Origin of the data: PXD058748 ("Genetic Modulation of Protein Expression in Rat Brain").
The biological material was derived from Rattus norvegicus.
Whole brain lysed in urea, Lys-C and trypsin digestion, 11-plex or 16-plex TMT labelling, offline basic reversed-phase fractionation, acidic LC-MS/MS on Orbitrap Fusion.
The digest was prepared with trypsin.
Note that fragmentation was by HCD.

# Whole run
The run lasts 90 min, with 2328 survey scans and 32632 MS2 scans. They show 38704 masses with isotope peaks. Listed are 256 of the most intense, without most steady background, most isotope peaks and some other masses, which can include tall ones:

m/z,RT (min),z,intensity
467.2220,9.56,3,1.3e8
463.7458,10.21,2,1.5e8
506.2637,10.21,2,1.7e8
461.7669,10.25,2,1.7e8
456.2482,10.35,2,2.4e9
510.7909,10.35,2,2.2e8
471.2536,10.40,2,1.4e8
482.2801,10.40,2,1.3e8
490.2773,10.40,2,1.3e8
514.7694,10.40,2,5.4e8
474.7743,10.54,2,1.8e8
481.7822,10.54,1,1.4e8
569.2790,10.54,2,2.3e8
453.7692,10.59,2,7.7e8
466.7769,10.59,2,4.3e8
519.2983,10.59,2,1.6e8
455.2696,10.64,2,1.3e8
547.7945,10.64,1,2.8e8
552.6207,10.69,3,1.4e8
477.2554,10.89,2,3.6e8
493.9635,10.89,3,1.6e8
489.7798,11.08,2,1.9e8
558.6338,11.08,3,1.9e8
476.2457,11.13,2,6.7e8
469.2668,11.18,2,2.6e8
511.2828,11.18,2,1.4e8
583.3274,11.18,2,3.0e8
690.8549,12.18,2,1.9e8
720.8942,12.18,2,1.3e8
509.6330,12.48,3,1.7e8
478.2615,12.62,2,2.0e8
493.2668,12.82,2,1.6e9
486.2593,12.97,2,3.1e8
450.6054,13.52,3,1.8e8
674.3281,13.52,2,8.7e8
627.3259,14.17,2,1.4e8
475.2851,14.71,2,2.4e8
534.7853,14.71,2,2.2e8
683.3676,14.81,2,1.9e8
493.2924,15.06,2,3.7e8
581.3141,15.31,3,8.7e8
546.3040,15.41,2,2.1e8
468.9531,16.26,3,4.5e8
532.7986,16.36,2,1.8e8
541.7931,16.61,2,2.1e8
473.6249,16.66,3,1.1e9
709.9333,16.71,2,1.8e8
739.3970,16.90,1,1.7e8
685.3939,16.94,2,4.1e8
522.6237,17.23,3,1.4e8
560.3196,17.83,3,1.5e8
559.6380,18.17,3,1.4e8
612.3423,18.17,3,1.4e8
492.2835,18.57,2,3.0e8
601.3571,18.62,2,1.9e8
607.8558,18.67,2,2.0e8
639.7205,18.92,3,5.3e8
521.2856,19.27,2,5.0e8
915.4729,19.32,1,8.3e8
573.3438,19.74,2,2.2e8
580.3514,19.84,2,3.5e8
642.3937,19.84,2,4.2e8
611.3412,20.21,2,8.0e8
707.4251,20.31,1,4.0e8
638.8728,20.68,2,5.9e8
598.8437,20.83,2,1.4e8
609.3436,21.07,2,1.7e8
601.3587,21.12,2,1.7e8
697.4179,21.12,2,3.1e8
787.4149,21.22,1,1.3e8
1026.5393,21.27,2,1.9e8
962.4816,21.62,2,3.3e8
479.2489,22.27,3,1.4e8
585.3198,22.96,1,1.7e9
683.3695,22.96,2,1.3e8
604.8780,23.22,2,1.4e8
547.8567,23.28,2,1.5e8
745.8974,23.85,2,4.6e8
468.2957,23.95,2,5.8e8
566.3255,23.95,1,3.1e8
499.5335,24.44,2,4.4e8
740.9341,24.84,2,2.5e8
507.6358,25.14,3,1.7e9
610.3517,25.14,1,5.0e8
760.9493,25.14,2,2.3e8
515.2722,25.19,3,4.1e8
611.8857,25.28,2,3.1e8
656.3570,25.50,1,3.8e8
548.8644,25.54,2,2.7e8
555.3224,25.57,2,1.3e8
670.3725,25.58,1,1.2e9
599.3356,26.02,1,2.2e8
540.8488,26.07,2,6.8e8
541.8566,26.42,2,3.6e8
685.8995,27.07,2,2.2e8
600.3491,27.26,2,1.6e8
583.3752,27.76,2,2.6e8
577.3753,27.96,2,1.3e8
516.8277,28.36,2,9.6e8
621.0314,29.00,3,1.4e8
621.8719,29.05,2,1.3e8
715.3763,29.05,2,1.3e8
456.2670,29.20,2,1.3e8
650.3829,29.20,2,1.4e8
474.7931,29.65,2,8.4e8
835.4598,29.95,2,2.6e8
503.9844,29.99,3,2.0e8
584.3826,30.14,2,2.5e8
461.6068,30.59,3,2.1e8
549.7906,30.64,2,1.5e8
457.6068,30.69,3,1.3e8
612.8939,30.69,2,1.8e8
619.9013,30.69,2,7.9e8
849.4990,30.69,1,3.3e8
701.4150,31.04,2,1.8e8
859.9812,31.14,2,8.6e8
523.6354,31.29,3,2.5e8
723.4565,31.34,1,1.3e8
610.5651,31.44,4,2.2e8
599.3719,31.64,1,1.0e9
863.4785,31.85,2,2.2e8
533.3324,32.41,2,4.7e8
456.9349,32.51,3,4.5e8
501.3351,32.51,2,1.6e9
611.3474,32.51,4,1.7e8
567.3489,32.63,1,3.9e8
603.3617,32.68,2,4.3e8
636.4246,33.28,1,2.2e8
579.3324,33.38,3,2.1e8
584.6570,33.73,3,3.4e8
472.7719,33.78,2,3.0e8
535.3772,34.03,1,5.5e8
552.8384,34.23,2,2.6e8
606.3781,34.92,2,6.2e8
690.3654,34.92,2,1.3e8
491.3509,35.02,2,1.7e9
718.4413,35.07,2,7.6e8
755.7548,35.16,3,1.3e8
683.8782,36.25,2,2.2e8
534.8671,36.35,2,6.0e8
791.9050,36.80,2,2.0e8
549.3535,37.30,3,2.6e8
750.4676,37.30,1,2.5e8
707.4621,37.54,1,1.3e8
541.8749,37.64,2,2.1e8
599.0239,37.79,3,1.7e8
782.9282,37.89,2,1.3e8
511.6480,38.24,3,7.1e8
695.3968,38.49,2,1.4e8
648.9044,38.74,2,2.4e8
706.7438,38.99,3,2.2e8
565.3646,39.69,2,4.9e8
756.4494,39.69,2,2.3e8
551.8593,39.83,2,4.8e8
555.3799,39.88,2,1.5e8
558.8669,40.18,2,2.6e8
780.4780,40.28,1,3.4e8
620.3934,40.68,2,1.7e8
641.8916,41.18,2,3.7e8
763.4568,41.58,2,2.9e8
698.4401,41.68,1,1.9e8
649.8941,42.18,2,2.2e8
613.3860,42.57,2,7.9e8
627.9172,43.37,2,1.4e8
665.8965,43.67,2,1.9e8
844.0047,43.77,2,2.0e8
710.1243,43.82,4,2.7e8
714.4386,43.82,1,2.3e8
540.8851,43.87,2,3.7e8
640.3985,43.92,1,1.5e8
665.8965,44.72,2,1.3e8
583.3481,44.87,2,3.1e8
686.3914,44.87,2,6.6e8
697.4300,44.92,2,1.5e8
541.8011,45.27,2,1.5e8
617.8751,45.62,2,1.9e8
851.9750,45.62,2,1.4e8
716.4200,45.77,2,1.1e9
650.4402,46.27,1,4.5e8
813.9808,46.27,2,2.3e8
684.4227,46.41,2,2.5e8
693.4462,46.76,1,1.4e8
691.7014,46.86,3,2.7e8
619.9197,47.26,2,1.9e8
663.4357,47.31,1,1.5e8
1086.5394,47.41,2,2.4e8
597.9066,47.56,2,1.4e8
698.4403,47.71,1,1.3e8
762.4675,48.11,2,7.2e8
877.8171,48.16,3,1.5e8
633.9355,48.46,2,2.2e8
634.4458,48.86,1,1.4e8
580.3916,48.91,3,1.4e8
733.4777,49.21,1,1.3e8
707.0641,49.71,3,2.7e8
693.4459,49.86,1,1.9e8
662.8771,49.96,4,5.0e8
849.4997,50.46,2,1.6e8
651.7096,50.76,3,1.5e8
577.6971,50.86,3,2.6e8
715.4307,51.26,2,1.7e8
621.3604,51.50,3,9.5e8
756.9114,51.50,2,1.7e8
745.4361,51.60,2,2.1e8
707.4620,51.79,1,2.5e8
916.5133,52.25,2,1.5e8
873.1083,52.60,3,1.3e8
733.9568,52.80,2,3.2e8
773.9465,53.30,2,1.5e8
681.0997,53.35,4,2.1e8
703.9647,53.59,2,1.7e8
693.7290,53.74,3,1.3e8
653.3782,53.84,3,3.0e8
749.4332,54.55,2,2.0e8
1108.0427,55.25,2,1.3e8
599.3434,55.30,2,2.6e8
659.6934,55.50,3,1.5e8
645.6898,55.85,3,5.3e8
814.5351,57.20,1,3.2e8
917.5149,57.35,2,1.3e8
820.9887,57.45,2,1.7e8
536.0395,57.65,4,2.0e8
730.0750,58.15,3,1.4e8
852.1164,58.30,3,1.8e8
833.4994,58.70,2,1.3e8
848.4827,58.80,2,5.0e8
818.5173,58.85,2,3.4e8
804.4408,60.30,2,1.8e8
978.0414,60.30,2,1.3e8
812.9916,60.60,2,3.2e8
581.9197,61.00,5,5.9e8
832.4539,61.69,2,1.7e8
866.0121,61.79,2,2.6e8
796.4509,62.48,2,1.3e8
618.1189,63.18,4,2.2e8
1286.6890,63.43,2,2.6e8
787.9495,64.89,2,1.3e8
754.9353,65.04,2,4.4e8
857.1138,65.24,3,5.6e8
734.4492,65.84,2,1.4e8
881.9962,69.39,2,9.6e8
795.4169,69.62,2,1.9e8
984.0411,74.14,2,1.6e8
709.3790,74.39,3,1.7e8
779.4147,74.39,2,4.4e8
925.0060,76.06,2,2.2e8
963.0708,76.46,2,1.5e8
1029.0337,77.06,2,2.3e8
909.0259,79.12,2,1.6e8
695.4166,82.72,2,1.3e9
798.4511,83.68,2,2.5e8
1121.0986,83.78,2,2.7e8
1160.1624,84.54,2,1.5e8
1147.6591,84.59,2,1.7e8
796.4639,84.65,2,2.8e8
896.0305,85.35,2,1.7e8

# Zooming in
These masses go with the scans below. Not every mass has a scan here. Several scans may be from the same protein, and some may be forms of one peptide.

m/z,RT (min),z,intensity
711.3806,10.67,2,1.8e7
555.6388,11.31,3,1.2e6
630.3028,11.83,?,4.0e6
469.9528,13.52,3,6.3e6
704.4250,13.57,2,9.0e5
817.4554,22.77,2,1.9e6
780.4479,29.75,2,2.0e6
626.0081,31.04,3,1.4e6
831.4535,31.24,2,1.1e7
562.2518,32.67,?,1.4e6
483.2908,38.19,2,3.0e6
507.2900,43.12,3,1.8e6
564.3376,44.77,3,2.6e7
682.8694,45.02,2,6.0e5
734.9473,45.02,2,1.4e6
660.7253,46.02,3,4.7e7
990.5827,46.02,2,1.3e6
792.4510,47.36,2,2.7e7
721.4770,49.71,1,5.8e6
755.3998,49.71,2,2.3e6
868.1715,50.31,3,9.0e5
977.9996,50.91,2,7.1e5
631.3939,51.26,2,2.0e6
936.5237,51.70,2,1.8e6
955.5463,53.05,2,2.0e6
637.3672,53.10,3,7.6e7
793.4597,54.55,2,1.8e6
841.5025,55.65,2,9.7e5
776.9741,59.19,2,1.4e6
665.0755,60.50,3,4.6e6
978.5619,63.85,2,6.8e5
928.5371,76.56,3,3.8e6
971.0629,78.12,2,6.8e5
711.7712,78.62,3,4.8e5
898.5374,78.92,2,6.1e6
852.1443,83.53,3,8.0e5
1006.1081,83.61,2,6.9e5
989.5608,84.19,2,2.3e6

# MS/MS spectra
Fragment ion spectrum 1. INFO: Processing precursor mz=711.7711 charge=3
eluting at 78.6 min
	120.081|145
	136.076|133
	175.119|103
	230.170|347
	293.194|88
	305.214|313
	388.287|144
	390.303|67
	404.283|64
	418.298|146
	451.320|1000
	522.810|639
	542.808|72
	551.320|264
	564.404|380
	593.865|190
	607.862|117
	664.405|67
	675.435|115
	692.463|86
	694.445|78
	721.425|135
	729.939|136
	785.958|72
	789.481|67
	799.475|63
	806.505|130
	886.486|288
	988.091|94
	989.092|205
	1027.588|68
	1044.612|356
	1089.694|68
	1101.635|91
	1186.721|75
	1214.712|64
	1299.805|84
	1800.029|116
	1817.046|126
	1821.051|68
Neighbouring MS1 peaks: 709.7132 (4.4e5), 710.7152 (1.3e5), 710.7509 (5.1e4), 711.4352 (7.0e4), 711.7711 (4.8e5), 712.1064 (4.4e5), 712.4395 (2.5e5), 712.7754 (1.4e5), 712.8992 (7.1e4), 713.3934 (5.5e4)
Peak annotations:
mz,ion
451.320,y1
564.404,y2
692.463,y3
806.505,y4
1089.694,y7
418.298,b1
1044.612,b6
522.810,b6(2+)
1101.635,b7
551.320,b7(2+)
1214.712,b8
607.862,b8(2+)
664.405,b9(2+)
721.425,b10(2+)
675.435,y3-17
789.481,y4-17
1186.721,y8-18
593.865,y8-18(2+)
1299.805,y9-18
799.475,b4-17
1027.588,b6-17
542.808,b7-17(2+)
390.303,a1
305.214,whole tag
Peptide candidates: {"(tmtpro)-LRQNLDGLLNQLK(tmtpro)": "99%"}
Protein: Cytoplasmic dynein 1 heavy chain 1 (Dync1h1, P38650)

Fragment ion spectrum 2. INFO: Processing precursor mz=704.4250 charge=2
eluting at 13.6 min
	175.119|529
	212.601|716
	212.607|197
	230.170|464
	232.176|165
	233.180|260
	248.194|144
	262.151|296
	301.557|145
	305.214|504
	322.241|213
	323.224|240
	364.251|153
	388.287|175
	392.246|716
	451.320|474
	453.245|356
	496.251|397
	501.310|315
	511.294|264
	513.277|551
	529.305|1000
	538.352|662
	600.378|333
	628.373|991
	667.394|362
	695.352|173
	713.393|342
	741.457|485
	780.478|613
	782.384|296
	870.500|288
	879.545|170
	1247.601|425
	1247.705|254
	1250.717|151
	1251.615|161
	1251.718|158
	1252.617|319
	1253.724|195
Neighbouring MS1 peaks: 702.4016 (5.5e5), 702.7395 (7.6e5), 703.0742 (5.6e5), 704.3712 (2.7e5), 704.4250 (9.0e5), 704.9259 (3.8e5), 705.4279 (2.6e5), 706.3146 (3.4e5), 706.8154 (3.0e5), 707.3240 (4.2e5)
Peak annotations:
mz,ion
451.320,y1
538.352,y2
667.394,y3
780.478,y4
879.545,y5
392.246,b1
529.305,b2
628.373,b3
741.457,b4
870.500,b5
511.294,b2-18
364.251,a1
501.310,a2
600.378,a3
305.214,whole tag
Peptide candidates: {"(tmtpro)-SHVIESK(tmtpro)": "99%"}
Protein: Golgin subfamily A member 4 (Golga4, Q5U4E6)

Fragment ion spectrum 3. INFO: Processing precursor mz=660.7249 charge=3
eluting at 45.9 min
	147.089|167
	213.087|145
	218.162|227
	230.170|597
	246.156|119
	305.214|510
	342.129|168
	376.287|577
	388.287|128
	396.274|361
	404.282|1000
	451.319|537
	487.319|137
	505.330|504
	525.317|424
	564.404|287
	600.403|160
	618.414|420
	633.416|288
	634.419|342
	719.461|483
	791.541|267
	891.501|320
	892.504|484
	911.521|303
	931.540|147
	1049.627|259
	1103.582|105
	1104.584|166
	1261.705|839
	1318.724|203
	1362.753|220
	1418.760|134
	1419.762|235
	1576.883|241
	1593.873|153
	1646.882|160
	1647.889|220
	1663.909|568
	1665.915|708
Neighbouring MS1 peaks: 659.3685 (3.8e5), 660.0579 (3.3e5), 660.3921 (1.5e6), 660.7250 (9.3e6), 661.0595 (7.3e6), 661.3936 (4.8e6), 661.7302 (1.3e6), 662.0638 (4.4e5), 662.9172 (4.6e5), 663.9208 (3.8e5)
Peak annotations:
mz,ion
451.319,y1
564.404,y2
791.541,y4
396.274,y4(2+)
1049.627,y6
525.317,y6(2+)
1261.705,y8
1362.753,y9
1576.883,y11
404.282,b1
505.330,b2
618.414,b3
719.461,b4
931.540,b6
487.319,b2-18
600.403,b3-18
376.287,a1
213.087,internal PD
342.129,internal PDE
305.214,whole tag
Peptide candidates: {"(tmtpro)-VTLTPDEEARLK(tmtpro)": "99%"}
Protein: L-lactate dehydrogenase A chain (Ldha, P04642)

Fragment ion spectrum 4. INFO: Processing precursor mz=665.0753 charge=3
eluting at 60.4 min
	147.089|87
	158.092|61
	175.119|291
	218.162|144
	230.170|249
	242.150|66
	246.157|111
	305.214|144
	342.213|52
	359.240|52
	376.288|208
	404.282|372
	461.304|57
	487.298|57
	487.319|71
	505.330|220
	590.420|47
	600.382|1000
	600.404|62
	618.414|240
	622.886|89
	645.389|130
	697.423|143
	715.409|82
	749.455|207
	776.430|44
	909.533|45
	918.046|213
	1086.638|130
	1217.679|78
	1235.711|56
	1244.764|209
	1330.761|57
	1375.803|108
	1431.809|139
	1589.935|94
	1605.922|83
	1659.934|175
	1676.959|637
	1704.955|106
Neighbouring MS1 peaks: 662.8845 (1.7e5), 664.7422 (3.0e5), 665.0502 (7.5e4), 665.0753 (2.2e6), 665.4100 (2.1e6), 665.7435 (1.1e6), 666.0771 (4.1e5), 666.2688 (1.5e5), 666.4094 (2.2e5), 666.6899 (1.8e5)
Peak annotations:
mz,ion
175.119,y1
246.157,y2
359.240,y3
487.298,y4
600.382,y5
715.409,y6
1244.764,y8
622.886,y8(2+)
1375.803,y9
1589.935,y11
404.282,b1
505.330,b2
618.414,b3
749.455,b4
697.423,b7(2+)
158.092,y1-17
342.213,y3-17
487.319,b2-18
600.404,b3-18
376.288,a1
590.420,a3
242.150,internal IQ
645.389,internal PK(tmtpro)D
776.430,internal MPK(tmtpro)D
305.214,whole tag
Peptide candidates: {"(tmtpro)-VTIMPK(tmtpro)DIQLAR": "99%"}
Protein: Histone H3.1 (Q6LED0) (or a close relative)

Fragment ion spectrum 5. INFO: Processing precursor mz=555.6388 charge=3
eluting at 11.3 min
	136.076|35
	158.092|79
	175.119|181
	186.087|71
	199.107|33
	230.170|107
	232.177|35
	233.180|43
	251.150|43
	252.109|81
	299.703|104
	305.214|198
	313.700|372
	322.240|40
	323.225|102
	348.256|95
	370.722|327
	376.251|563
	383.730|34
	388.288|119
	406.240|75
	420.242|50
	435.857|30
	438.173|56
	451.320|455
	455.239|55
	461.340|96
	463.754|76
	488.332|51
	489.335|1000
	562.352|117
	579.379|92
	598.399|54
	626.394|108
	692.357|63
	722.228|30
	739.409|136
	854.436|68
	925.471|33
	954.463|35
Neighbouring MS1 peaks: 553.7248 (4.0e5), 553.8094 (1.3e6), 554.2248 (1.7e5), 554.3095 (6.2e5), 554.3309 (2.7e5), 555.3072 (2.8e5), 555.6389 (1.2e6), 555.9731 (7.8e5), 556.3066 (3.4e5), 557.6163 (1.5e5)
Peak annotations:
mz,ion
451.320,y1
579.379,y2
739.409,y3
854.436,y4
925.471,y5
376.251,b1
489.335,b2
626.394,b3
313.700,b3(2+)
370.722,b4(2+)
406.240,b5(2+)
463.754,b6(2+)
562.352,y2-17
455.239,b6-17(2+)
348.256,a1
461.340,a2
598.399,a3
158.092,internal NA-28
186.087,internal NA
251.150,internal LH
252.109,internal HN
438.173,internal HNAD
305.214,whole tag
Peptide candidates: {"(tmtpro)-ALHNADC(cam)QK(tmtpro)": "99%"}
Protein: Pleiotrophin (Ptn, P63090)

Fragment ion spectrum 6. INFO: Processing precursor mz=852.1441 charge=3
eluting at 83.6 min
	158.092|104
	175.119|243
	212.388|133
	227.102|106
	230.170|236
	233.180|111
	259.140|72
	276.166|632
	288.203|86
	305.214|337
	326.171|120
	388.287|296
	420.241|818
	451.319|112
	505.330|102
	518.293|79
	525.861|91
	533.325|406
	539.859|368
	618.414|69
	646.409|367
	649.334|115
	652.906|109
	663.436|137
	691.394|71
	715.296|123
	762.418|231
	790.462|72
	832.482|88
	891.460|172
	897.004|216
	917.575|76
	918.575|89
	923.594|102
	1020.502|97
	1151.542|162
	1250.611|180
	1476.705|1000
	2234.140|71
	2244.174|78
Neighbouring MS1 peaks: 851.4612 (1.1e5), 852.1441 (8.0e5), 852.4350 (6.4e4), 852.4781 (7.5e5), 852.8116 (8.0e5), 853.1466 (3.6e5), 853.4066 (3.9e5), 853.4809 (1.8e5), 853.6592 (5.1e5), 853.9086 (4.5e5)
Peak annotations:
mz,ion
175.119,y1
276.166,y2
518.293,y4
649.334,y5
762.418,y6
891.460,y7
1020.502,y8
1151.542,y9
1250.611,y10
1476.705,y12
420.241,b1
533.325,b2
646.409,b3
539.859,b4(2+)
652.906,b6(2+)
832.482,b9(2+)
897.004,b10(2+)
158.092,y1-17
259.140,y2-17
505.330,a2
618.414,a3
227.102,internal PE
326.171,internal PEV
715.296,internal PEVMEE
305.214,whole tag
Peptide candidates: {"(tmtpro)-DILK(tmtpro)PEVMEEIMLETR": "99%"}
Protein: Exosome complex component RRP4 (Exosc2, A6JU28)

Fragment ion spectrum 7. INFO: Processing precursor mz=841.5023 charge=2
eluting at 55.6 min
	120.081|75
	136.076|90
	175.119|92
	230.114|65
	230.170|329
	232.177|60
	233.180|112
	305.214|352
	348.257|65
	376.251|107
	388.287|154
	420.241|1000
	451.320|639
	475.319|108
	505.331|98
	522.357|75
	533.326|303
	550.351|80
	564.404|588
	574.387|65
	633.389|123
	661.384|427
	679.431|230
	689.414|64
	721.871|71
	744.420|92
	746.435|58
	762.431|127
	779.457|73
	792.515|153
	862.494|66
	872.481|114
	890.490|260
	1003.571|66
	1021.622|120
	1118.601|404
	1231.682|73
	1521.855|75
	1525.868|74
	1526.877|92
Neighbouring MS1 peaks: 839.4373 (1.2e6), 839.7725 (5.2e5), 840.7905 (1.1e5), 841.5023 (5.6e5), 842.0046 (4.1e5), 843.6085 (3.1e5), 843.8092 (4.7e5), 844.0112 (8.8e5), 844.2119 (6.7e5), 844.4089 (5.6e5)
Peak annotations:
mz,ion
451.320,y1
564.404,y2
679.431,y3
792.515,y4
1021.622,y6
420.241,b1
533.326,b2
661.384,b3
762.431,b4
890.490,b5
1003.571,b6
1118.601,b7
1231.682,b8
744.420,b4-18
872.481,b5-18
505.331,a2
633.389,a3
862.494,a5
230.114,internal QT
305.214,whole tag
Peptide candidates: {"(tmtpro)-DLQTQLDLK(tmtpro)": "99%"}
Protein: Golgin subfamily A member 4 (Golga4, Q5U4E6)

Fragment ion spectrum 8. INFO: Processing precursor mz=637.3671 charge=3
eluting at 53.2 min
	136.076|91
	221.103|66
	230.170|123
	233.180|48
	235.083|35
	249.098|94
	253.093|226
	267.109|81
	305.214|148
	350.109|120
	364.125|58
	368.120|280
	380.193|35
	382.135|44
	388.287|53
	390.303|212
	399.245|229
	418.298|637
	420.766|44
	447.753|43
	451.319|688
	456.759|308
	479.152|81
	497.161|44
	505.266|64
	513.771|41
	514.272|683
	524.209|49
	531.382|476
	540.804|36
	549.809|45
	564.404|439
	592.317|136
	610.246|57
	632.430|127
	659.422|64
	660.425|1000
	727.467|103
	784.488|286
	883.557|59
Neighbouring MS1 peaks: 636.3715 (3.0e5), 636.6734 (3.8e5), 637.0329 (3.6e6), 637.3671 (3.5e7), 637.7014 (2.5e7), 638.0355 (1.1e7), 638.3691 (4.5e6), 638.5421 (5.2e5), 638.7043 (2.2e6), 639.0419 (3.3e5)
Peak annotations:
mz,ion
451.319,y1
564.404,y2
727.467,y3
784.488,y4
883.557,y5
418.298,b1
531.382,b2
660.425,b3
399.245,b4(2+)
456.759,b5(2+)
514.272,b6(2+)
592.317,b8(2+)
447.753,b5-18(2+)
505.266,b6-18(2+)
390.303,a1
632.430,a3
249.098,internal EH-18
253.093,internal HD
267.109,internal EH
364.125,internal EHD-18
368.120,internal HDD
380.193,internal LEH
382.135,internal EHD
497.161,internal EHDD
136.076,immonium Y
305.214,whole tag
Peptide candidates: {"(tmtpro)-ILEHDDVGYLK(tmtpro)": "99%"}
Protein: Ganglioside-induced differentiation-associated protein 1-like 1 (Gdap1l1, B4F774)

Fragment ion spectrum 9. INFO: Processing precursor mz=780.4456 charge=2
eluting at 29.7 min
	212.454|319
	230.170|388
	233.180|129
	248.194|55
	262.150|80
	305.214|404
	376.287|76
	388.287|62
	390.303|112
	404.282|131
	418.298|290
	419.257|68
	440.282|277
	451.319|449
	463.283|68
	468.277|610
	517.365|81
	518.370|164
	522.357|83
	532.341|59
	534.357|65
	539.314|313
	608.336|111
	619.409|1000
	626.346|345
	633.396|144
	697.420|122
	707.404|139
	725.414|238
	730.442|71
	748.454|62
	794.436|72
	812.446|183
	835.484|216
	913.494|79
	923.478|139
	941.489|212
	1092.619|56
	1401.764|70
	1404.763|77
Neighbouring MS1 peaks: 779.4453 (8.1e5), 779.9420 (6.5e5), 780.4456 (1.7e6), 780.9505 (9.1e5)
Peak annotations:
mz,ion
451.319,y1
522.357,y2
619.409,y3
748.454,y4
835.484,y5
1092.619,y8
468.277,b1
539.314,b2
626.346,b3
725.414,b4
812.446,b5
941.489,b6
730.442,y4-18
608.336,b3-18
707.404,b4-18
794.436,b5-18
923.478,b6-18
440.282,a1
697.420,a4
913.494,a6
305.214,whole tag
Peptide candidates: {"(tmtpro)-YASVSEPAK(tmtpro)": "90%"}
Protein: Phospholipase A-2-activating protein (Plaa, P54319)

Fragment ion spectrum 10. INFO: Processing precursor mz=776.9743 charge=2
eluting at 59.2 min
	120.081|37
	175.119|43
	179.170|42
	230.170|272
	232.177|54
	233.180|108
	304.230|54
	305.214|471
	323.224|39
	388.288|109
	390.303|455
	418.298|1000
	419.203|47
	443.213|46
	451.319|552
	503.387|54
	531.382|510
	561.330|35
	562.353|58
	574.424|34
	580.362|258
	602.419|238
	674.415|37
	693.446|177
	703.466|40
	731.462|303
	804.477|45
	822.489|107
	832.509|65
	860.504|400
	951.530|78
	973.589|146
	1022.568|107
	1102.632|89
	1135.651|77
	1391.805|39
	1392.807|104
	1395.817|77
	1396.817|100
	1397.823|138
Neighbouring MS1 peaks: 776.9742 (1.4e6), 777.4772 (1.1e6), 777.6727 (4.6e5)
Peak annotations:
mz,ion
451.319,y1
580.362,y2
693.446,y3
822.489,y4
951.530,y5
1022.568,y6
1135.651,y7
418.298,b1
531.382,b2
602.419,b3
731.462,b4
860.504,b5
973.589,b6
1102.632,b7
562.353,y2-18
804.477,y4-18
390.303,a1
503.387,a2
574.424,a3
703.466,a4
832.509,a5
443.213,internal LAEE
305.214,whole tag
Peptide candidates: {"(tmtpro)-LLAEEIEK(tmtpro)": "99%"}
Protein: KH domain-containing, RNA-binding, signal transduction-associated protein 2 (Khdrbs2, Q920F3)

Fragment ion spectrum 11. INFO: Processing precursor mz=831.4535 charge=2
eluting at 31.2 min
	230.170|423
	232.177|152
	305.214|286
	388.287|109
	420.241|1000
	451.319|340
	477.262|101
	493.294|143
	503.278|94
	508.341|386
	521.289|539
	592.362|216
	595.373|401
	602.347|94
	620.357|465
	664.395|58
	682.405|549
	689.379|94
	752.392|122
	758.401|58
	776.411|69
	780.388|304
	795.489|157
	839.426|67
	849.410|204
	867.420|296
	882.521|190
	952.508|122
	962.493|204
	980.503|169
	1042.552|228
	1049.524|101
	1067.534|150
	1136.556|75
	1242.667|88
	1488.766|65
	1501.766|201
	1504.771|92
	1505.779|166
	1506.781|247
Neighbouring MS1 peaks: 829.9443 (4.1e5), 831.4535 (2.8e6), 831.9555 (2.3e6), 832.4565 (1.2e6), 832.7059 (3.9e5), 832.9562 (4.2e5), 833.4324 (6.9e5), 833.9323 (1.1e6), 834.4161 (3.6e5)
Peak annotations:
mz,ion
451.319,y1
508.341,y2
595.373,y3
682.405,y4
795.489,y5
882.521,y6
1042.552,y7
1242.667,y9
420.241,b1
521.289,b2
620.357,b3
780.388,b4
867.420,b5
980.503,b6
1067.534,b7
664.395,y4-18
503.278,b2-18
602.347,b3-18
849.410,b5-18
962.493,b6-18
1049.524,b7-18
1136.556,b8-18
493.294,a2
592.362,a3
752.392,a4
839.426,a5
952.508,a6
305.214,whole tag
Peptide candidates: {"(tmtpro)-DTVC(cam)SLSSGK(tmtpro)": "99%"}
Protein: Phospholipase A-2-activating protein (Plaa, P54319)

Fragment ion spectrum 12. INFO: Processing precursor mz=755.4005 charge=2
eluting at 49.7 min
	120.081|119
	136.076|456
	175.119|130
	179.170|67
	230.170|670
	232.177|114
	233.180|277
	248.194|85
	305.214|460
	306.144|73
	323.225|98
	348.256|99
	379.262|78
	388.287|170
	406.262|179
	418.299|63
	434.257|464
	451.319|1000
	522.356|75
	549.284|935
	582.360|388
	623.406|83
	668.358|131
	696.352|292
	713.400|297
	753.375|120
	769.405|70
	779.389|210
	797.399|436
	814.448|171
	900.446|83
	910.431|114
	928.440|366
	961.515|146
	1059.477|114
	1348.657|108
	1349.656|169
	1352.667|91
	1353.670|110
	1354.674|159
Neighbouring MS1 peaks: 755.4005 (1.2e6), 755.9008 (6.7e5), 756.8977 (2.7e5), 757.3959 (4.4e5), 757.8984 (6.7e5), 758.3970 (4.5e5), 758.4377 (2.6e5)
Peak annotations:
mz,ion
451.319,y1
582.360,y2
713.400,y3
814.448,y4
961.515,y5
434.257,b1
549.284,b2
696.352,b3
797.399,b4
928.440,b5
1059.477,b6
779.389,b4-18
910.431,b5-18
406.262,a1
668.358,a3
769.405,a4
900.446,a5
120.081,immonium F
305.214,whole tag
Peptide candidates: {"(tmtpro)-EDFTMMK(tmtpro)": "99%"}
Protein: Glycogen [starch] synthase, muscle (Gys1, A2RRU1)

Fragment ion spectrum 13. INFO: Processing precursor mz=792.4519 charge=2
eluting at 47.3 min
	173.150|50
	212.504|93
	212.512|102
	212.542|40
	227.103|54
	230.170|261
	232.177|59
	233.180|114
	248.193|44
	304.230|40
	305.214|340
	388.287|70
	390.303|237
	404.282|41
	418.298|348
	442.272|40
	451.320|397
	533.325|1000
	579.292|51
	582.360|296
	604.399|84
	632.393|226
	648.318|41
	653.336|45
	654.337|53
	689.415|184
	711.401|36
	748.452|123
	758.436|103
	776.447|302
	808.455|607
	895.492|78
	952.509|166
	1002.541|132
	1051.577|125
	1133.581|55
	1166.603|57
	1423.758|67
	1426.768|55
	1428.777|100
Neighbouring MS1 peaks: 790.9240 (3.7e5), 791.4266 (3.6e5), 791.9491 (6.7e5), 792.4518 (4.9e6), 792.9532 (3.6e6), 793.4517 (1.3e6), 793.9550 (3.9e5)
Peak annotations:
mz,ion
451.320,y1
582.360,y2
711.401,y3
808.455,y4
895.492,y5
952.509,y6
1051.577,y7
1166.603,y8
418.298,b1
533.325,b2
632.393,b3
689.415,b4
776.447,b5
1002.541,b7
1133.581,b8
758.436,b5-18
390.303,a1
604.399,a3
748.452,a5
227.103,internal PE
305.214,whole tag
Peptide candidates: {"(tmtpro)-LDVGSPEMK(tmtpro)": "99%"}
Protein: B-cell receptor-associated protein (Bcap31, A0A0G2JXK2)

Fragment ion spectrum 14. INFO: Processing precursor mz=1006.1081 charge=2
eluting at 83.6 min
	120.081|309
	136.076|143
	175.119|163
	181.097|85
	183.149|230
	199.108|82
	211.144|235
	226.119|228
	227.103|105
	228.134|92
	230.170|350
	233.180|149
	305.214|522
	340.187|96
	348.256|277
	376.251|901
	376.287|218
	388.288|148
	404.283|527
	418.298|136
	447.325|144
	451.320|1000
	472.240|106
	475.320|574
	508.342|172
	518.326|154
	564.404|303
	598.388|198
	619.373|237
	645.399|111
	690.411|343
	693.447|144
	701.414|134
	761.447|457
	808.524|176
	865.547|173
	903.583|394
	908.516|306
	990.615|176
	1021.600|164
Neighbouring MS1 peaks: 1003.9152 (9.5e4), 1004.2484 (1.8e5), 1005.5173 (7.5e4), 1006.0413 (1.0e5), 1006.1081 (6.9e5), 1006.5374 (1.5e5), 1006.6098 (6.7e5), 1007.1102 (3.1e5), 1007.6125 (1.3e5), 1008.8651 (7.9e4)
Peak annotations:
mz,ion
451.320,y1
564.404,y2
693.447,y3
903.583,y5
990.615,y6
404.283,b1
518.326,b2
619.373,b3
690.411,b4
761.447,b5
908.516,b6
1021.600,b7
376.287,a1
183.149,internal PL-28
211.144,internal PL
340.187,internal PLE
120.081,immonium F
305.214,whole tag
Peptide candidates: {"(tmtpro)-VNTAAFLSPLELK(tmtpro)": "99%"}
Protein: CD2-associated protein (Cd2ap, F1LRS8)

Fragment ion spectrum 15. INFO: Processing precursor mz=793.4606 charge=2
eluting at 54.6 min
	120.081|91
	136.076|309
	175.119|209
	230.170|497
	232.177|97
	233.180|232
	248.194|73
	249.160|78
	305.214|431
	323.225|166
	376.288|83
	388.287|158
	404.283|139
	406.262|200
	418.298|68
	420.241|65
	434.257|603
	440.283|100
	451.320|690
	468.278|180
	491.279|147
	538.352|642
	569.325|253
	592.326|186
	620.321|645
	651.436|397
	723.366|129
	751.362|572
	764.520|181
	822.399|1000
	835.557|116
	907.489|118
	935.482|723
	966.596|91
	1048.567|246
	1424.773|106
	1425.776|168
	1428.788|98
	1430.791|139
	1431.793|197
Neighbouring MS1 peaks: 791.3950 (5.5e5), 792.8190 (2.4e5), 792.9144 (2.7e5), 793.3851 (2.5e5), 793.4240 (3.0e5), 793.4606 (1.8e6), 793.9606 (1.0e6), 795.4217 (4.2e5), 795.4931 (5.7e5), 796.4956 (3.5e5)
Peak annotations:
mz,ion
451.320,y1
538.352,y2
651.436,y3
764.520,y4
835.557,y5
966.596,y6
434.257,b1
491.279,b2
620.321,b3
751.362,b4
822.399,b5
935.482,b6
1048.567,b7
406.262,a1
592.326,a3
723.366,a4
907.489,a6
305.214,whole tag
Peptide candidates: {"(tmtpro)-EGEMALLSK(tmtpro)": "99%"}
Protein: Family with sequence similarity 184, member A (Fam184a, A0A8I5ZS46)

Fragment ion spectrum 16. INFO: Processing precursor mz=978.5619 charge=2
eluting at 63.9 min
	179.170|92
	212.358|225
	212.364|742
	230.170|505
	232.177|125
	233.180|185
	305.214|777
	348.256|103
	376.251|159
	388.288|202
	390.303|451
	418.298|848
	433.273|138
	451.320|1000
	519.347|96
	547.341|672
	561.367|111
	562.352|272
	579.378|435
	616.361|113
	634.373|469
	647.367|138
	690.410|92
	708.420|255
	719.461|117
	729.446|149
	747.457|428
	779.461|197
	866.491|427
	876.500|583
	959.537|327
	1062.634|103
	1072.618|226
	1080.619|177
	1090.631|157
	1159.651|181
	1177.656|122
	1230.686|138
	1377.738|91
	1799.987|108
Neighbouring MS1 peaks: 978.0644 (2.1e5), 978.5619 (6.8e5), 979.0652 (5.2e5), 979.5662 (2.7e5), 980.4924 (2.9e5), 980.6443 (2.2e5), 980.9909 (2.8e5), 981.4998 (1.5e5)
Peak annotations:
mz,ion
451.320,y1
579.378,y2
708.420,y3
779.461,y4
866.491,y5
1080.619,y7
418.298,b1
547.341,b2
634.373,b3
747.457,b4
876.500,b5
1090.631,b7
1177.656,b8
1377.738,b10
561.367,y2-18
562.352,y2-17
690.410,y3-18
616.361,b3-18
729.446,b4-18
959.537,b6-18
1072.618,b7-18
1159.651,b8-18
1230.686,b9-18
390.303,a1
519.347,a2
719.461,a4
1062.634,a7
305.214,whole tag
Peptide candidates: {"(tmtpro)-LESLETLSAEQK(tmtpro)": "99%"}
Protein: WD repeat-containing protein 35 (Wdr35, A6N6J5)

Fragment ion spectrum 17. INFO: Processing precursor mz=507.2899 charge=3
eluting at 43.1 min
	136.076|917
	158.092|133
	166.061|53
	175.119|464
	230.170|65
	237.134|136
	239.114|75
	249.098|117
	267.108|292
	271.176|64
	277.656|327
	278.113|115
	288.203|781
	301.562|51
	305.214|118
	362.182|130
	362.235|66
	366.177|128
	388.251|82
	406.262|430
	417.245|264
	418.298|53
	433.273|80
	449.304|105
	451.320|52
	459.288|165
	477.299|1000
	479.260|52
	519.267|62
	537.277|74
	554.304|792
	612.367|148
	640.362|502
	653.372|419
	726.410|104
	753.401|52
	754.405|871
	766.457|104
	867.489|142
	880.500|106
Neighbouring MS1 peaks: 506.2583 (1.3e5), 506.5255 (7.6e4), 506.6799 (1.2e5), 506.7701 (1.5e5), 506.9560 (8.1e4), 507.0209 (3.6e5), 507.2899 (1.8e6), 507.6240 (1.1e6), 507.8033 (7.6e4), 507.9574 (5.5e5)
Peak annotations:
mz,ion
175.119,y1
288.203,y2
417.245,y3
554.304,y4
277.656,y4(2+)
653.372,y5
766.457,y6
880.500,y7
406.262,b1
477.299,b2
640.362,b3
754.405,b4
867.489,b5
158.092,y1-17
271.176,y2-17
537.277,y4-17
459.288,b2-18
449.304,a2
612.367,a3
726.410,a4
237.134,internal VH
239.114,internal HE-28
249.098,internal HE-18
267.108,internal HE
278.113,internal YN
366.177,internal VHE
479.260,internal LVHE
136.076,immonium Y
305.214,whole tag
Peptide candidates: {"(tmtpro)-TAYNLVHELR": "99%"}
Protein: Trafficking protein particle complex subunit 11 (Trappc11, D3ZHI8)

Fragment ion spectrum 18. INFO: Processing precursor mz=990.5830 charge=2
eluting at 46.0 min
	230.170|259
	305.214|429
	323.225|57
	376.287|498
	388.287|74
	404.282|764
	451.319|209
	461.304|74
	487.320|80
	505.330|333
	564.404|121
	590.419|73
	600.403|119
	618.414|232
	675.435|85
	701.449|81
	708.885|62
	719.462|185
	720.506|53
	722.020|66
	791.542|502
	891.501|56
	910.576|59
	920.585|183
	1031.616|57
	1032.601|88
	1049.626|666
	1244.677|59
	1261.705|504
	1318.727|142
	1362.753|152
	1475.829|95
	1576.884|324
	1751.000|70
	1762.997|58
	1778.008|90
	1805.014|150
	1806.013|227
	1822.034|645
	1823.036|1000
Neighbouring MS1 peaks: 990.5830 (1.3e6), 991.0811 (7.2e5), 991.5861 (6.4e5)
The same neutral mass as scan 3, in a different charge state and at about the same time. The peaks in common include scan 3's b4, y1, y2, y4, y6, y8, y9 and y11.
Peak annotations:
mz,ion
451.319,y1
564.404,y2
720.506,y3
791.542,y4
920.585,y5
1049.626,y6
1261.705,y8
1362.753,y9
1475.829,y10
1576.884,y11
404.282,b1
505.330,b2
618.414,b3
719.462,b4
708.885,b10(2+)
1031.616,y6-18
1032.601,y6-17
1244.677,y8-17
487.320,b2-18
600.403,b3-18
701.449,b4-18
376.287,a1
590.419,a3
305.214,whole tag
Peptide candidates: {"(tmtpro)-VTLTPDEEARLK(tmtpro)": "99%"}
Protein: L-lactate dehydrogenase A chain (Ldha, P04642)

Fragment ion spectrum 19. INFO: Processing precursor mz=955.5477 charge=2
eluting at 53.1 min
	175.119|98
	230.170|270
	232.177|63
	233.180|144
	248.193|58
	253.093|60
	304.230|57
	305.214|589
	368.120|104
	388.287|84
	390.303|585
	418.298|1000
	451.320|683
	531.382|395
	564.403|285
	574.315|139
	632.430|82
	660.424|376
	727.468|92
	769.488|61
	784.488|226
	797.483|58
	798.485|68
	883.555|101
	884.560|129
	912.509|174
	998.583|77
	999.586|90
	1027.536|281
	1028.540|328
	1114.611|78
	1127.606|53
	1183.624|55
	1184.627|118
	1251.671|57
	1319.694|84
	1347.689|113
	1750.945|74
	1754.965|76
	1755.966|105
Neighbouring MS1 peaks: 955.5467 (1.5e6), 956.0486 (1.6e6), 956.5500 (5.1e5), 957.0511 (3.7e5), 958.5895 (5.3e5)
The same neutral mass as scan 8, in a different charge state and at about the same time. Shared peaks include that scan's b1, b2, b3, y1, y2, y3, y4 and y5.
Peak annotations:
mz,ion
451.320,y1
564.403,y2
727.468,y3
784.488,y4
883.555,y5
998.583,y6
418.298,b1
531.382,b2
660.424,b3
797.483,b4
912.509,b5
1027.536,b6
1183.624,b8
390.303,a1
632.430,a3
769.488,a4
253.093,internal HD
368.120,internal HDD
305.214,whole tag
999.586,y6 13C
1028.540,b6 13C
Peptide candidates: {"(tmtpro)-ILEHDDVGYLK(tmtpro)": "99%"}
Protein: Ganglioside-induced differentiation-associated protein 1-like 1 (Gdap1l1, B4F774)

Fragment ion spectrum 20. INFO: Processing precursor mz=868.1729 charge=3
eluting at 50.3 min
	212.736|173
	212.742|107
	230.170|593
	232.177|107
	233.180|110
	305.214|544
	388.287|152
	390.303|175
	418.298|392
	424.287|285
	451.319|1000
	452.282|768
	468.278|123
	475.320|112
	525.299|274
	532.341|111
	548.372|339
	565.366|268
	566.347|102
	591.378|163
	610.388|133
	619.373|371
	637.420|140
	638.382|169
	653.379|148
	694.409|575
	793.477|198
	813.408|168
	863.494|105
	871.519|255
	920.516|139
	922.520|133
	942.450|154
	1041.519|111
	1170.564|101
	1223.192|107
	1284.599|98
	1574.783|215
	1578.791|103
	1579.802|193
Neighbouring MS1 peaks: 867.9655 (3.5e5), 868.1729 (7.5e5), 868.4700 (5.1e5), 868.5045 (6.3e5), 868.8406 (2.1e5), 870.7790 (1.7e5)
Peak annotations:
mz,ion
451.319,y1
637.420,y3
793.477,y10(2+)
418.298,b1
475.320,b2
532.341,b3
619.373,b4
863.494,b6
920.516,b7
390.303,a1
591.378,a4
305.214,whole tag
Peptide candidates: {"(tmtpro)-LGGSPFGPAGTGK(tmtpro)TESVK(tmtpro)": "99%"}
Protein: Cytoplasmic dynein 1 heavy chain 1 (Dync1h1, P38650)

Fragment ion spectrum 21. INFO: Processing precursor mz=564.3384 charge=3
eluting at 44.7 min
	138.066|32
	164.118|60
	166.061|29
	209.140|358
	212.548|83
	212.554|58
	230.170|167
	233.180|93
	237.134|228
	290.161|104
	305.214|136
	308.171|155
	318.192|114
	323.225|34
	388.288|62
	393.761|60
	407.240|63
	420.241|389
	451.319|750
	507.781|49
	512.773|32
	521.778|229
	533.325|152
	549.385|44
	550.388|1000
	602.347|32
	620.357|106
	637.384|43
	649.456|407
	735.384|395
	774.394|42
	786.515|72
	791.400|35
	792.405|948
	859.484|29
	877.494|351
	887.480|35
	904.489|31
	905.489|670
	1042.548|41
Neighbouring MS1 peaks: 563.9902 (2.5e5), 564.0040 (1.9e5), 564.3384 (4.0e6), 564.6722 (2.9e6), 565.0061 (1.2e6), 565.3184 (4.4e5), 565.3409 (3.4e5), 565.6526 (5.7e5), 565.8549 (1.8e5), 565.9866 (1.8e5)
Peak annotations:
mz,ion
451.319,y1
550.388,y2
649.456,y3
786.515,y4
393.761,y4(2+)
420.241,b1
533.325,b2
620.357,b3
735.384,b4
792.405,b5
905.489,b6
1042.548,b7
521.778,b7(2+)
602.347,b3-18
774.394,b5-18
887.480,b6-18
512.773,b7-18(2+)
877.494,a6
209.140,internal HV-28
237.134,internal HV
308.171,internal GIH
407.240,internal GIHV
305.214,whole tag
Peptide candidates: {"(tmtpro)-DLSDGIHVVK(tmtpro)": "99%"}
Protein: Cytoskeleton-associated protein 4 (Ckap4, D3ZH41)

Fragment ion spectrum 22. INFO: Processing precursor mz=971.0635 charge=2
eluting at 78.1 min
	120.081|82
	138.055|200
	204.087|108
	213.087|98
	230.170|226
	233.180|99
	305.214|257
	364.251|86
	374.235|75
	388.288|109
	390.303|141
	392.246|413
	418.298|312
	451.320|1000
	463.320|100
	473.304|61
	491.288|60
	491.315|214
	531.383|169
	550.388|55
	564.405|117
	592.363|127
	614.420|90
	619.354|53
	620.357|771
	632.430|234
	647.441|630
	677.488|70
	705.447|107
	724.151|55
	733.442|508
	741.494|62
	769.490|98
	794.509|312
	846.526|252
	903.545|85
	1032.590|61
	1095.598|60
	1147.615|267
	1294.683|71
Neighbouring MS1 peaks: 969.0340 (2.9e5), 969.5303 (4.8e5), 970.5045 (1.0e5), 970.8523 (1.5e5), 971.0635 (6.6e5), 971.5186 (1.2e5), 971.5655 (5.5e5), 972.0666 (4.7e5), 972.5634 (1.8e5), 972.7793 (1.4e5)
Peak annotations:
mz,ion
451.320,y1
550.388,y2
647.441,y3
794.509,y4
1095.598,y7
392.246,b1
491.315,b2
620.357,b3
733.442,b4
846.526,b5
903.545,b6
1032.590,b7
1147.615,b8
1294.683,b9
473.304,b2-18
364.251,a1
463.320,a2
592.363,a3
705.447,a4
120.081,immonium F
305.214,whole tag
Peptide candidates: {"(tmtpro)-SVELLGEDFPVK(tmtpro)": "99%"}
Protein: Focadhesin (Focad, F1LU27)

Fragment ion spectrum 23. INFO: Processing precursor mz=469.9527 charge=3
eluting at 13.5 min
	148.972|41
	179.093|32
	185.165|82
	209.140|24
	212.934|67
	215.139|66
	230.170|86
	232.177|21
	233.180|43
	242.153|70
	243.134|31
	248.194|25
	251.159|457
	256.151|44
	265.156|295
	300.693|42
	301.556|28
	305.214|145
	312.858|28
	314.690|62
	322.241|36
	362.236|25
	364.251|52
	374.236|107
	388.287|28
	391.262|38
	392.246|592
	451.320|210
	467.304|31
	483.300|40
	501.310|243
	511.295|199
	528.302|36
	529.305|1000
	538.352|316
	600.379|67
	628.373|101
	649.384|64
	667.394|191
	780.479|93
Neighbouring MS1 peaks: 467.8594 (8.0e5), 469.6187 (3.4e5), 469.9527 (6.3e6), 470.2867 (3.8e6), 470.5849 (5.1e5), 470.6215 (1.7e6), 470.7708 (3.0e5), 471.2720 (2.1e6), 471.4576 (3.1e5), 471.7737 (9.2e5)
Same neutral mass as scan 2, at another charge and at about the same time. The peaks in common include that scan's b1, b2, b3, y1, y2, y3 and y4.
Peak annotations:
mz,ion
451.320,y1
538.352,y2
667.394,y3
780.479,y4
392.246,b1
529.305,b2
265.156,b2(2+)
628.373,b3
314.690,b3(2+)
649.384,y3-18
511.295,b2-18
256.151,b2-18(2+)
364.251,a1
501.310,a2
600.379,a3
215.139,internal IE-28
243.134,internal IE
305.214,whole tag
Peptide candidates: {"(tmtpro)-SHVIESK(tmtpro)": "99%"}
Protein: Golgin subfamily A member 4 (Golga4, Q5U4E6)

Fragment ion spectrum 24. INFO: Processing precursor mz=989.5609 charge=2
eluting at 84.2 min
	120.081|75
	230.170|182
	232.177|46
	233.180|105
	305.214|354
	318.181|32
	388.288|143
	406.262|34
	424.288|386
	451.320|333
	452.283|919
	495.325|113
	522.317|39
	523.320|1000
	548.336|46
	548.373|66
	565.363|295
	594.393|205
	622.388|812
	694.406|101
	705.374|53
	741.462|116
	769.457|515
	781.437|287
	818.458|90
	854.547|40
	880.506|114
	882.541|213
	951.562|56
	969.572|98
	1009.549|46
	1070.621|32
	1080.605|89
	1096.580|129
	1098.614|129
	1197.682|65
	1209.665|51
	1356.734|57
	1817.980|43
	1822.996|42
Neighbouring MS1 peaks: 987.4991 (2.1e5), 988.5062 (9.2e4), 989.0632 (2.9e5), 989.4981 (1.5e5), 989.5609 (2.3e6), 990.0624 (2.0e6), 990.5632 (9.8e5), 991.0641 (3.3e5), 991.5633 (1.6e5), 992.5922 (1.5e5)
Peak annotations:
mz,ion
451.320,y1
565.363,y2
694.406,y3
781.437,y4
880.506,y5
1009.549,y6
1096.580,y7
1209.665,y8
1356.734,y9
452.283,b1
523.320,b2
622.388,b3
769.457,b4
882.541,b5
969.572,b6
1098.614,b7
1197.682,b8
548.336,y2-17
951.562,b6-18
1080.605,b7-18
424.288,a1
495.325,a2
594.393,a3
741.462,a4
854.547,a5
1070.621,a7
318.181,internal AVF
120.081,immonium F
305.214,whole tag
Peptide candidates: {"(tmtpro)-FAVFLSEVSENK(tmtpro)": "99%"}
Protein: Volume-regulated anion channel subunit LRRC8A (Lrrc8a, Q4V8I7) (or a close relative)

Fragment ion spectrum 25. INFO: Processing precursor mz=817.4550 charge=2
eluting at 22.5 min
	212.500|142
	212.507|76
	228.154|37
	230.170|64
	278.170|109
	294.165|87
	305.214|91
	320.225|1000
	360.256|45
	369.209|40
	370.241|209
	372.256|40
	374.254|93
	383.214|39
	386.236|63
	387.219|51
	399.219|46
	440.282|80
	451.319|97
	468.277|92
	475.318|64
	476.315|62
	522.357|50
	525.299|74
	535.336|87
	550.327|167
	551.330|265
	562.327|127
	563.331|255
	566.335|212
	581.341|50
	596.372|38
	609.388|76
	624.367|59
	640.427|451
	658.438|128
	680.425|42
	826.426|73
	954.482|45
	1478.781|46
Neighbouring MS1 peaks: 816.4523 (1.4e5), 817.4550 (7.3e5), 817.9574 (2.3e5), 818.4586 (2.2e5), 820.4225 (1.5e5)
Peak annotations:
mz,ion
451.319,y1
522.357,y2
609.388,y3
680.425,y4
468.277,b1
525.299,b2
624.367,b3
826.426,b5
954.482,b6
440.282,a1
596.372,a3
305.214,whole tag
Peptide candidates: {"(tmtpro)-YGVSDQASAK(tmtpro)": "90%"}
Protein: Rho GTPase-activating protein 21 (Arhgap21, A0A8I6GDA1)

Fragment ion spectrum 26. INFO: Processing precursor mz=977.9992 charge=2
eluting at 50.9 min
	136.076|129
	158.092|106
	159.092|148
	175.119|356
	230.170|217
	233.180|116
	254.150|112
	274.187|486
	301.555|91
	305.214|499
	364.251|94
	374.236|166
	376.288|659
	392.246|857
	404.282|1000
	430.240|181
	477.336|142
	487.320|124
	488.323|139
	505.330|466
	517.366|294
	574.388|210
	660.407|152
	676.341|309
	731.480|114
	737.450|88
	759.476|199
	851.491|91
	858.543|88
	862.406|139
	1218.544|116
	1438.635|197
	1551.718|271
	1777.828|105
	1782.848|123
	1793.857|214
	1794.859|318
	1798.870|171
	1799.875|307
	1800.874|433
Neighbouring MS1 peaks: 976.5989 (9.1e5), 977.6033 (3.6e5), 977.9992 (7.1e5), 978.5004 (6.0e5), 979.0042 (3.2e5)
Peak annotations:
mz,ion
175.119,y1
274.187,y2
676.341,y5
862.406,y7
1218.544,y10
1438.635,y12
1551.718,y13
404.282,b1
517.366,b2
574.388,b3
737.450,b4
851.491,b5
158.092,y1-17
376.288,a1
136.076,immonium Y
159.092,immonium W
305.214,whole tag
Peptide candidates: {"(tmtpro)-VLGYNQNGEWSEVR": "99%"}
Protein: Tyrosine-protein kinase (Abl2, F1M0N1)

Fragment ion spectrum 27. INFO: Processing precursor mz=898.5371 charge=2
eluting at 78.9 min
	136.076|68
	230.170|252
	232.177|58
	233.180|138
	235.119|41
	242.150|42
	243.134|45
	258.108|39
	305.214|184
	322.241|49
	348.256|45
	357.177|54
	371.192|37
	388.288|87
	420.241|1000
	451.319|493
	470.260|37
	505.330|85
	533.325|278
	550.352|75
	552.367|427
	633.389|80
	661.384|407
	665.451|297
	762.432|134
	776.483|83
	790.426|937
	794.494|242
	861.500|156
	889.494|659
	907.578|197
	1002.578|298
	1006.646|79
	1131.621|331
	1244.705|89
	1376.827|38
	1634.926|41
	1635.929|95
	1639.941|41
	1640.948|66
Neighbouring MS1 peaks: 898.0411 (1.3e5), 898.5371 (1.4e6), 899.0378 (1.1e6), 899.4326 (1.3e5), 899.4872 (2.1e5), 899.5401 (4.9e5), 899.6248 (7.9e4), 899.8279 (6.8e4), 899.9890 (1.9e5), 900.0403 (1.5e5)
Peak annotations:
mz,ion
451.319,y1
552.367,y2
665.451,y3
794.494,y4
907.578,y5
1006.646,y6
1376.827,y9
420.241,b1
533.325,b2
661.384,b3
790.426,b4
889.494,b5
1002.578,b6
1131.621,b7
1244.705,b8
776.483,y4-18
505.330,a2
633.389,a3
762.432,a4
861.500,a5
242.150,internal LQ
243.134,internal IE
258.108,internal QE
357.177,internal QEV
371.192,internal LQE
470.260,internal LQEV
305.214,whole tag
Peptide candidates: {"(tmtpro)-DLQEVIELTK(tmtpro)": "99%"}
Protein: Survival of motor neuron-related-splicing factor 30 (Smndc1, Q4QQU6)

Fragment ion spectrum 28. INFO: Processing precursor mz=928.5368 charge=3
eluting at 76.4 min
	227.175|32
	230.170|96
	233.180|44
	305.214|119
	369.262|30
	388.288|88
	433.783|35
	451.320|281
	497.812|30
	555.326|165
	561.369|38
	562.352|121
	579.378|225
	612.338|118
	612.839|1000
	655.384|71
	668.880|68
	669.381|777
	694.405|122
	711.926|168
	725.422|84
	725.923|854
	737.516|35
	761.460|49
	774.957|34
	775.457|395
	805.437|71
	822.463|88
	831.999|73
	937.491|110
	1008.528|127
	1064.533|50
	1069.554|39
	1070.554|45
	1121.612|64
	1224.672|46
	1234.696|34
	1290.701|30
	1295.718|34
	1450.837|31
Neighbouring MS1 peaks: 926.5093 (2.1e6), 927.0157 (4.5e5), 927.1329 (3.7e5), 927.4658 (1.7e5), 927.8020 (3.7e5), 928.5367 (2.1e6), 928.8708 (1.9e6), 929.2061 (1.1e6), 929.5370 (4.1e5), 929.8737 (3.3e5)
Peak annotations:
mz,ion
451.320,y1
579.378,y2
694.405,y3
822.463,y4
937.491,y5
1008.528,y6
1121.612,y7
1234.696,y8
737.516,b1
369.262,b1(2+)
433.783,b2(2+)
497.812,b3(2+)
555.326,b4(2+)
1224.672,b5
612.839,b5(2+)
669.381,b6(2+)
1450.837,b7
725.923,b7(2+)
775.457,b8(2+)
831.999,b9(2+)
561.369,y2-18
562.352,y2-17
805.437,y4-17
227.175,internal LL
305.214,whole tag
Peptide candidates: {"(tmtpro)-K(tmtpro)EQDDLLVLLADQDQK(tmtpro)": "99%"}
Protein: General vesicular transport factor p115 (Uso1, P41542)

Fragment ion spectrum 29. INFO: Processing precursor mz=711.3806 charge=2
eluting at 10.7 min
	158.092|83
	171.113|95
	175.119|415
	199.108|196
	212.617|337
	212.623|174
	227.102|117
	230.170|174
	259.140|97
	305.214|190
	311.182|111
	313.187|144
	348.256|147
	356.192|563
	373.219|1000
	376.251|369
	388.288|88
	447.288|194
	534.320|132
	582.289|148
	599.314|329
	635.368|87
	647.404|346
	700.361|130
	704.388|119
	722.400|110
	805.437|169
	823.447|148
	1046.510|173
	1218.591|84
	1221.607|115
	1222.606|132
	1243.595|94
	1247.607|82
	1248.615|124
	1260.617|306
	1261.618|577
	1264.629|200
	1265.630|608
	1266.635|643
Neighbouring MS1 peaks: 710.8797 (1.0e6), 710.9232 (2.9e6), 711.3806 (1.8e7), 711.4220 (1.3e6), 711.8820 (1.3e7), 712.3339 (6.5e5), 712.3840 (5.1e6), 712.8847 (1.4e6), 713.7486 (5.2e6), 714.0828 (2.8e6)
Peak annotations:
mz,ion
175.119,y1
373.219,y3
599.314,y5
700.361,y6
1046.510,y10
376.251,b1
447.288,b2
534.320,b3
635.368,b4
722.400,b5
823.447,b6
158.092,y1-17
259.140,y2-17
356.192,y3-17
582.289,y5-17
704.388,b5-18
805.437,b6-18
348.256,a1
171.113,internal TP-28
199.108,internal TP
227.102,internal PE
305.214,whole tag
Peptide candidates: {"(tmtpro)-AASTSTPEPTR": "99%"}
Protein: ENAH, actin regulator (Enah, A0A8I6GMP8)

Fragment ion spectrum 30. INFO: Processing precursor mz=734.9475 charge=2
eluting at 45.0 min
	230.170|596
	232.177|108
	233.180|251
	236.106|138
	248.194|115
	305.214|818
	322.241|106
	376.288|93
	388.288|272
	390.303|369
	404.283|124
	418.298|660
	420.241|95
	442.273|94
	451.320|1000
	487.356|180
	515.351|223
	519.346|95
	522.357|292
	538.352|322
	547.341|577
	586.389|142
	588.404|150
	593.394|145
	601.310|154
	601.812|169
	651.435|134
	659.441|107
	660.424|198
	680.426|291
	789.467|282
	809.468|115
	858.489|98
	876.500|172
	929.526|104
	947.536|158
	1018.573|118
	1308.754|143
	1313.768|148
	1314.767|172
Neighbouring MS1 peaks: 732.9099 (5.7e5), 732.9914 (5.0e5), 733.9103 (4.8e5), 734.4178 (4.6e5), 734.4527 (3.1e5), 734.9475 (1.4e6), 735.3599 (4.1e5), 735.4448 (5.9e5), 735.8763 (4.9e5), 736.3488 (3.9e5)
Peak annotations:
mz,ion
451.320,y1
522.357,y2
593.394,y3
680.426,y4
809.468,y5
418.298,b1
547.341,b2
660.424,b3
789.467,b4
876.500,b5
947.536,b6
1018.573,b7
858.489,b5-18
929.526,b6-18
390.303,a1
519.346,a2
305.214,whole tag
Peptide candidates: {"(tmtpro)-LELESAAK(tmtpro)": "99%"}
Protein: Golgin subfamily A member 4 (Golga4, Q5U4E6)

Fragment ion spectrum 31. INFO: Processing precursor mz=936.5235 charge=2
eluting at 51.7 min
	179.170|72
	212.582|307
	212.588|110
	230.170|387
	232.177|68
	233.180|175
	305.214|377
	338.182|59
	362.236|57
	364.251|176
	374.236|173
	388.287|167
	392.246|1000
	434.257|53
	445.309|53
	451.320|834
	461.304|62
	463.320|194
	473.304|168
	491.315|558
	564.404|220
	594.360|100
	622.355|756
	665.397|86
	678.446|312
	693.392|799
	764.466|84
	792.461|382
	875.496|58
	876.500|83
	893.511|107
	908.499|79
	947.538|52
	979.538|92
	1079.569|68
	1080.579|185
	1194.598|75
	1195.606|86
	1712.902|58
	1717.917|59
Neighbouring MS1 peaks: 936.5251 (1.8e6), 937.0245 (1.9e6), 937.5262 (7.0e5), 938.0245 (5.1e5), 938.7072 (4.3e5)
Peak annotations:
mz,ion
451.320,y1
564.404,y2
678.446,y3
908.499,y5
979.538,y6
1080.579,y7
392.246,b1
491.315,b2
622.355,b3
693.392,b4
792.461,b5
893.511,b6
1079.569,b8
1194.598,b9
473.304,b2-18
875.496,b6-18
364.251,a1
463.320,a2
594.360,a3
665.397,a4
764.466,a5
305.214,whole tag
1195.606,b9 13C
Peptide candidates: {"(tmtpro)-SVMAVTADDNLK(tmtpro)": "99%"}
Protein: 3',5'-cyclic-AMP phosphodiesterase 4B (Pde4b, P14646)

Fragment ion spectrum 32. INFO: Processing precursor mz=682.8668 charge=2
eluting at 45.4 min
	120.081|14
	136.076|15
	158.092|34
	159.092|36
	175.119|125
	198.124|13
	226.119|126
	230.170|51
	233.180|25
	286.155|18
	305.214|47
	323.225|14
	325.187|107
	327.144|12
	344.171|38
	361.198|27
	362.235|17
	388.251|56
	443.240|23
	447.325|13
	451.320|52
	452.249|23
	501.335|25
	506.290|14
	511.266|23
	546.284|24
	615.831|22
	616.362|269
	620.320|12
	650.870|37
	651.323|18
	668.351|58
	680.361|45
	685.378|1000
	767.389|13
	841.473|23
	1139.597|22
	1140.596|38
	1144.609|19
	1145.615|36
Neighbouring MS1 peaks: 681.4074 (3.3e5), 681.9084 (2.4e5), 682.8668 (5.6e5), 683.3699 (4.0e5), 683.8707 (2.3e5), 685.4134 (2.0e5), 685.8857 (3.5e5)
Peak annotations:
mz,ion
175.119,y1
361.198,y2
685.378,y5
452.249,b1
680.361,b3
158.092,y1-17
344.171,y2-17
443.240,y3-17
286.155,y4-17(2+)
668.351,y5-17
501.335,b2-64
616.362,b3-64
841.473,b5-64
650.870,precursor-64(2+)
198.124,internal PQ-28
226.119,internal PQ
325.187,internal PQV
511.266,internal PQVW
159.092,immonium W
305.214,whole tag
Peptide candidates: {"(tmtpro)-M(ox)LDPQVWR": "90%"}
Protein: Sodium-dependent neutral amino acid transporter SLC6A17 (Slc6a17, P31662)

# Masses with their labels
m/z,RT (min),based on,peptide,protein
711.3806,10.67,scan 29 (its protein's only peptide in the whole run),(tmtpro)-AASTSTPEPTR,Enah (rests on one peptide)
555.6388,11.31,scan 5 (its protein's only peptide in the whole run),(tmtpro)-ALHNADC(cam)QK(tmtpro),Ptn (rests on one peptide)
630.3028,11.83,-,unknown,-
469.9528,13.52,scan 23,(tmtpro)-SHVIESK(tmtpro),Golga4
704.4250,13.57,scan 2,(tmtpro)-SHVIESK(tmtpro),Golga4
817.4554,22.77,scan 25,(tmtpro)-YGVSDQASAK(tmtpro),Arhgap21
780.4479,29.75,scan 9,(tmtpro)-YASVSEPAK(tmtpro),Plaa
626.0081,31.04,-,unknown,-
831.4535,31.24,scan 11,(tmtpro)-DTVC(cam)SLSSGK(tmtpro),Plaa
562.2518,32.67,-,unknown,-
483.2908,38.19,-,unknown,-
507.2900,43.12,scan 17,(tmtpro)-TAYNLVHELR,Trappc11
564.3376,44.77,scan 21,(tmtpro)-DLSDGIHVVK(tmtpro),Ckap4
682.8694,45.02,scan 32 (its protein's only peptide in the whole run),(tmtpro)-M(ox)LDPQVWR,Slc6a17 (rests on one peptide)
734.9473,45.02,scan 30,(tmtpro)-LELESAAK(tmtpro),Golga4
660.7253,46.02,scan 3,(tmtpro)-VTLTPDEEARLK(tmtpro),Ldha
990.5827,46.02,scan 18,(tmtpro)-VTLTPDEEARLK(tmtpro),Ldha
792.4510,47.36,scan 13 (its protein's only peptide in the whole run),(tmtpro)-LDVGSPEMK(tmtpro),Bcap31 (rests on one peptide)
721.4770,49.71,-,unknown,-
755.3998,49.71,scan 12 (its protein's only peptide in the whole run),(tmtpro)-EDFTMMK(tmtpro),Gys1 (rests on one peptide)
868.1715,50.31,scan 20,(tmtpro)-LGGSPFGPAGTGK(tmtpro)TESVK(tmtpro),Dync1h1
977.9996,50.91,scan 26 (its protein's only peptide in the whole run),(tmtpro)-VLGYNQNGEWSEVR,Abl2 (rests on one peptide)
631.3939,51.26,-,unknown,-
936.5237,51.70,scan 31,(tmtpro)-SVMAVTADDNLK(tmtpro),Pde4b
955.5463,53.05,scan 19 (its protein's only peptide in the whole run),(tmtpro)-ILEHDDVGYLK(tmtpro),Gdap1l1 (rests on one peptide)
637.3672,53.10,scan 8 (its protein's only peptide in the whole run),(tmtpro)-ILEHDDVGYLK(tmtpro),Gdap1l1 (rests on one peptide)
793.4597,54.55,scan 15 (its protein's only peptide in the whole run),(tmtpro)-EGEMALLSK(tmtpro),Fam184a (rests on one peptide)
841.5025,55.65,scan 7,(tmtpro)-DLQTQLDLK(tmtpro),Golga4
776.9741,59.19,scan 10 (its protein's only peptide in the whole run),(tmtpro)-LLAEEIEK(tmtpro),Khdrbs2 (rests on one peptide)
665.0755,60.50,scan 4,(tmtpro)-VTIMPK(tmtpro)DIQLAR,Histone H3.1 (Q6LED0) (or a close relative)
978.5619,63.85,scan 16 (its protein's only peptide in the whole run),(tmtpro)-LESLETLSAEQK(tmtpro),Wdr35 (rests on one peptide)
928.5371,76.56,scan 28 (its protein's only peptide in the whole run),(tmtpro)-K(tmtpro)EQDDLLVLLADQDQK(tmtpro),Uso1 (rests on one peptide)
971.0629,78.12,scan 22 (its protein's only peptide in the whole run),(tmtpro)-SVELLGEDFPVK(tmtpro),Focad (rests on one peptide)
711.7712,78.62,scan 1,(tmtpro)-LRQNLDGLLNQLK(tmtpro),Dync1h1
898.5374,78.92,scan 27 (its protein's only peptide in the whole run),(tmtpro)-DLQEVIELTK(tmtpro),Smndc1 (rests on one peptide)
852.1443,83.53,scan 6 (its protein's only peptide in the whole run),(tmtpro)-DILK(tmtpro)PEVMEEIMLETR,Exosc2 (rests on one peptide)
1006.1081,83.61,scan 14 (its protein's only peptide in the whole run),(tmtpro)-VNTAAFLSPLELK(tmtpro),Cd2ap (rests on one peptide)
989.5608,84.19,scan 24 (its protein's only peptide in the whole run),(tmtpro)-FAVFLSEVSENK(tmtpro),Lrrc8a (or a close relative) (rests on one peptide)

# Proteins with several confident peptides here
- Scans 1 and 20: 2 peptides of Cytoplasmic dynein 1 heavy chain 1 (Dync1h1, P38650). These scans cover residues 1357-1369 and 1898-1915 of its 4644 residues.
- Scans 2, 7, 23 and 30: 3 peptides of Golgin subfamily A member 4 (Golga4, Q5U4E6). These scans cover residues 1503-1511, 1663-1670 and 1942-1948 of its 2259 residues.
- Scans 9 and 11: 2 peptides of Phospholipase A-2-activating protein (Plaa, P54319). These scans cover residues 113-122 and 775-783 of its 795 residues.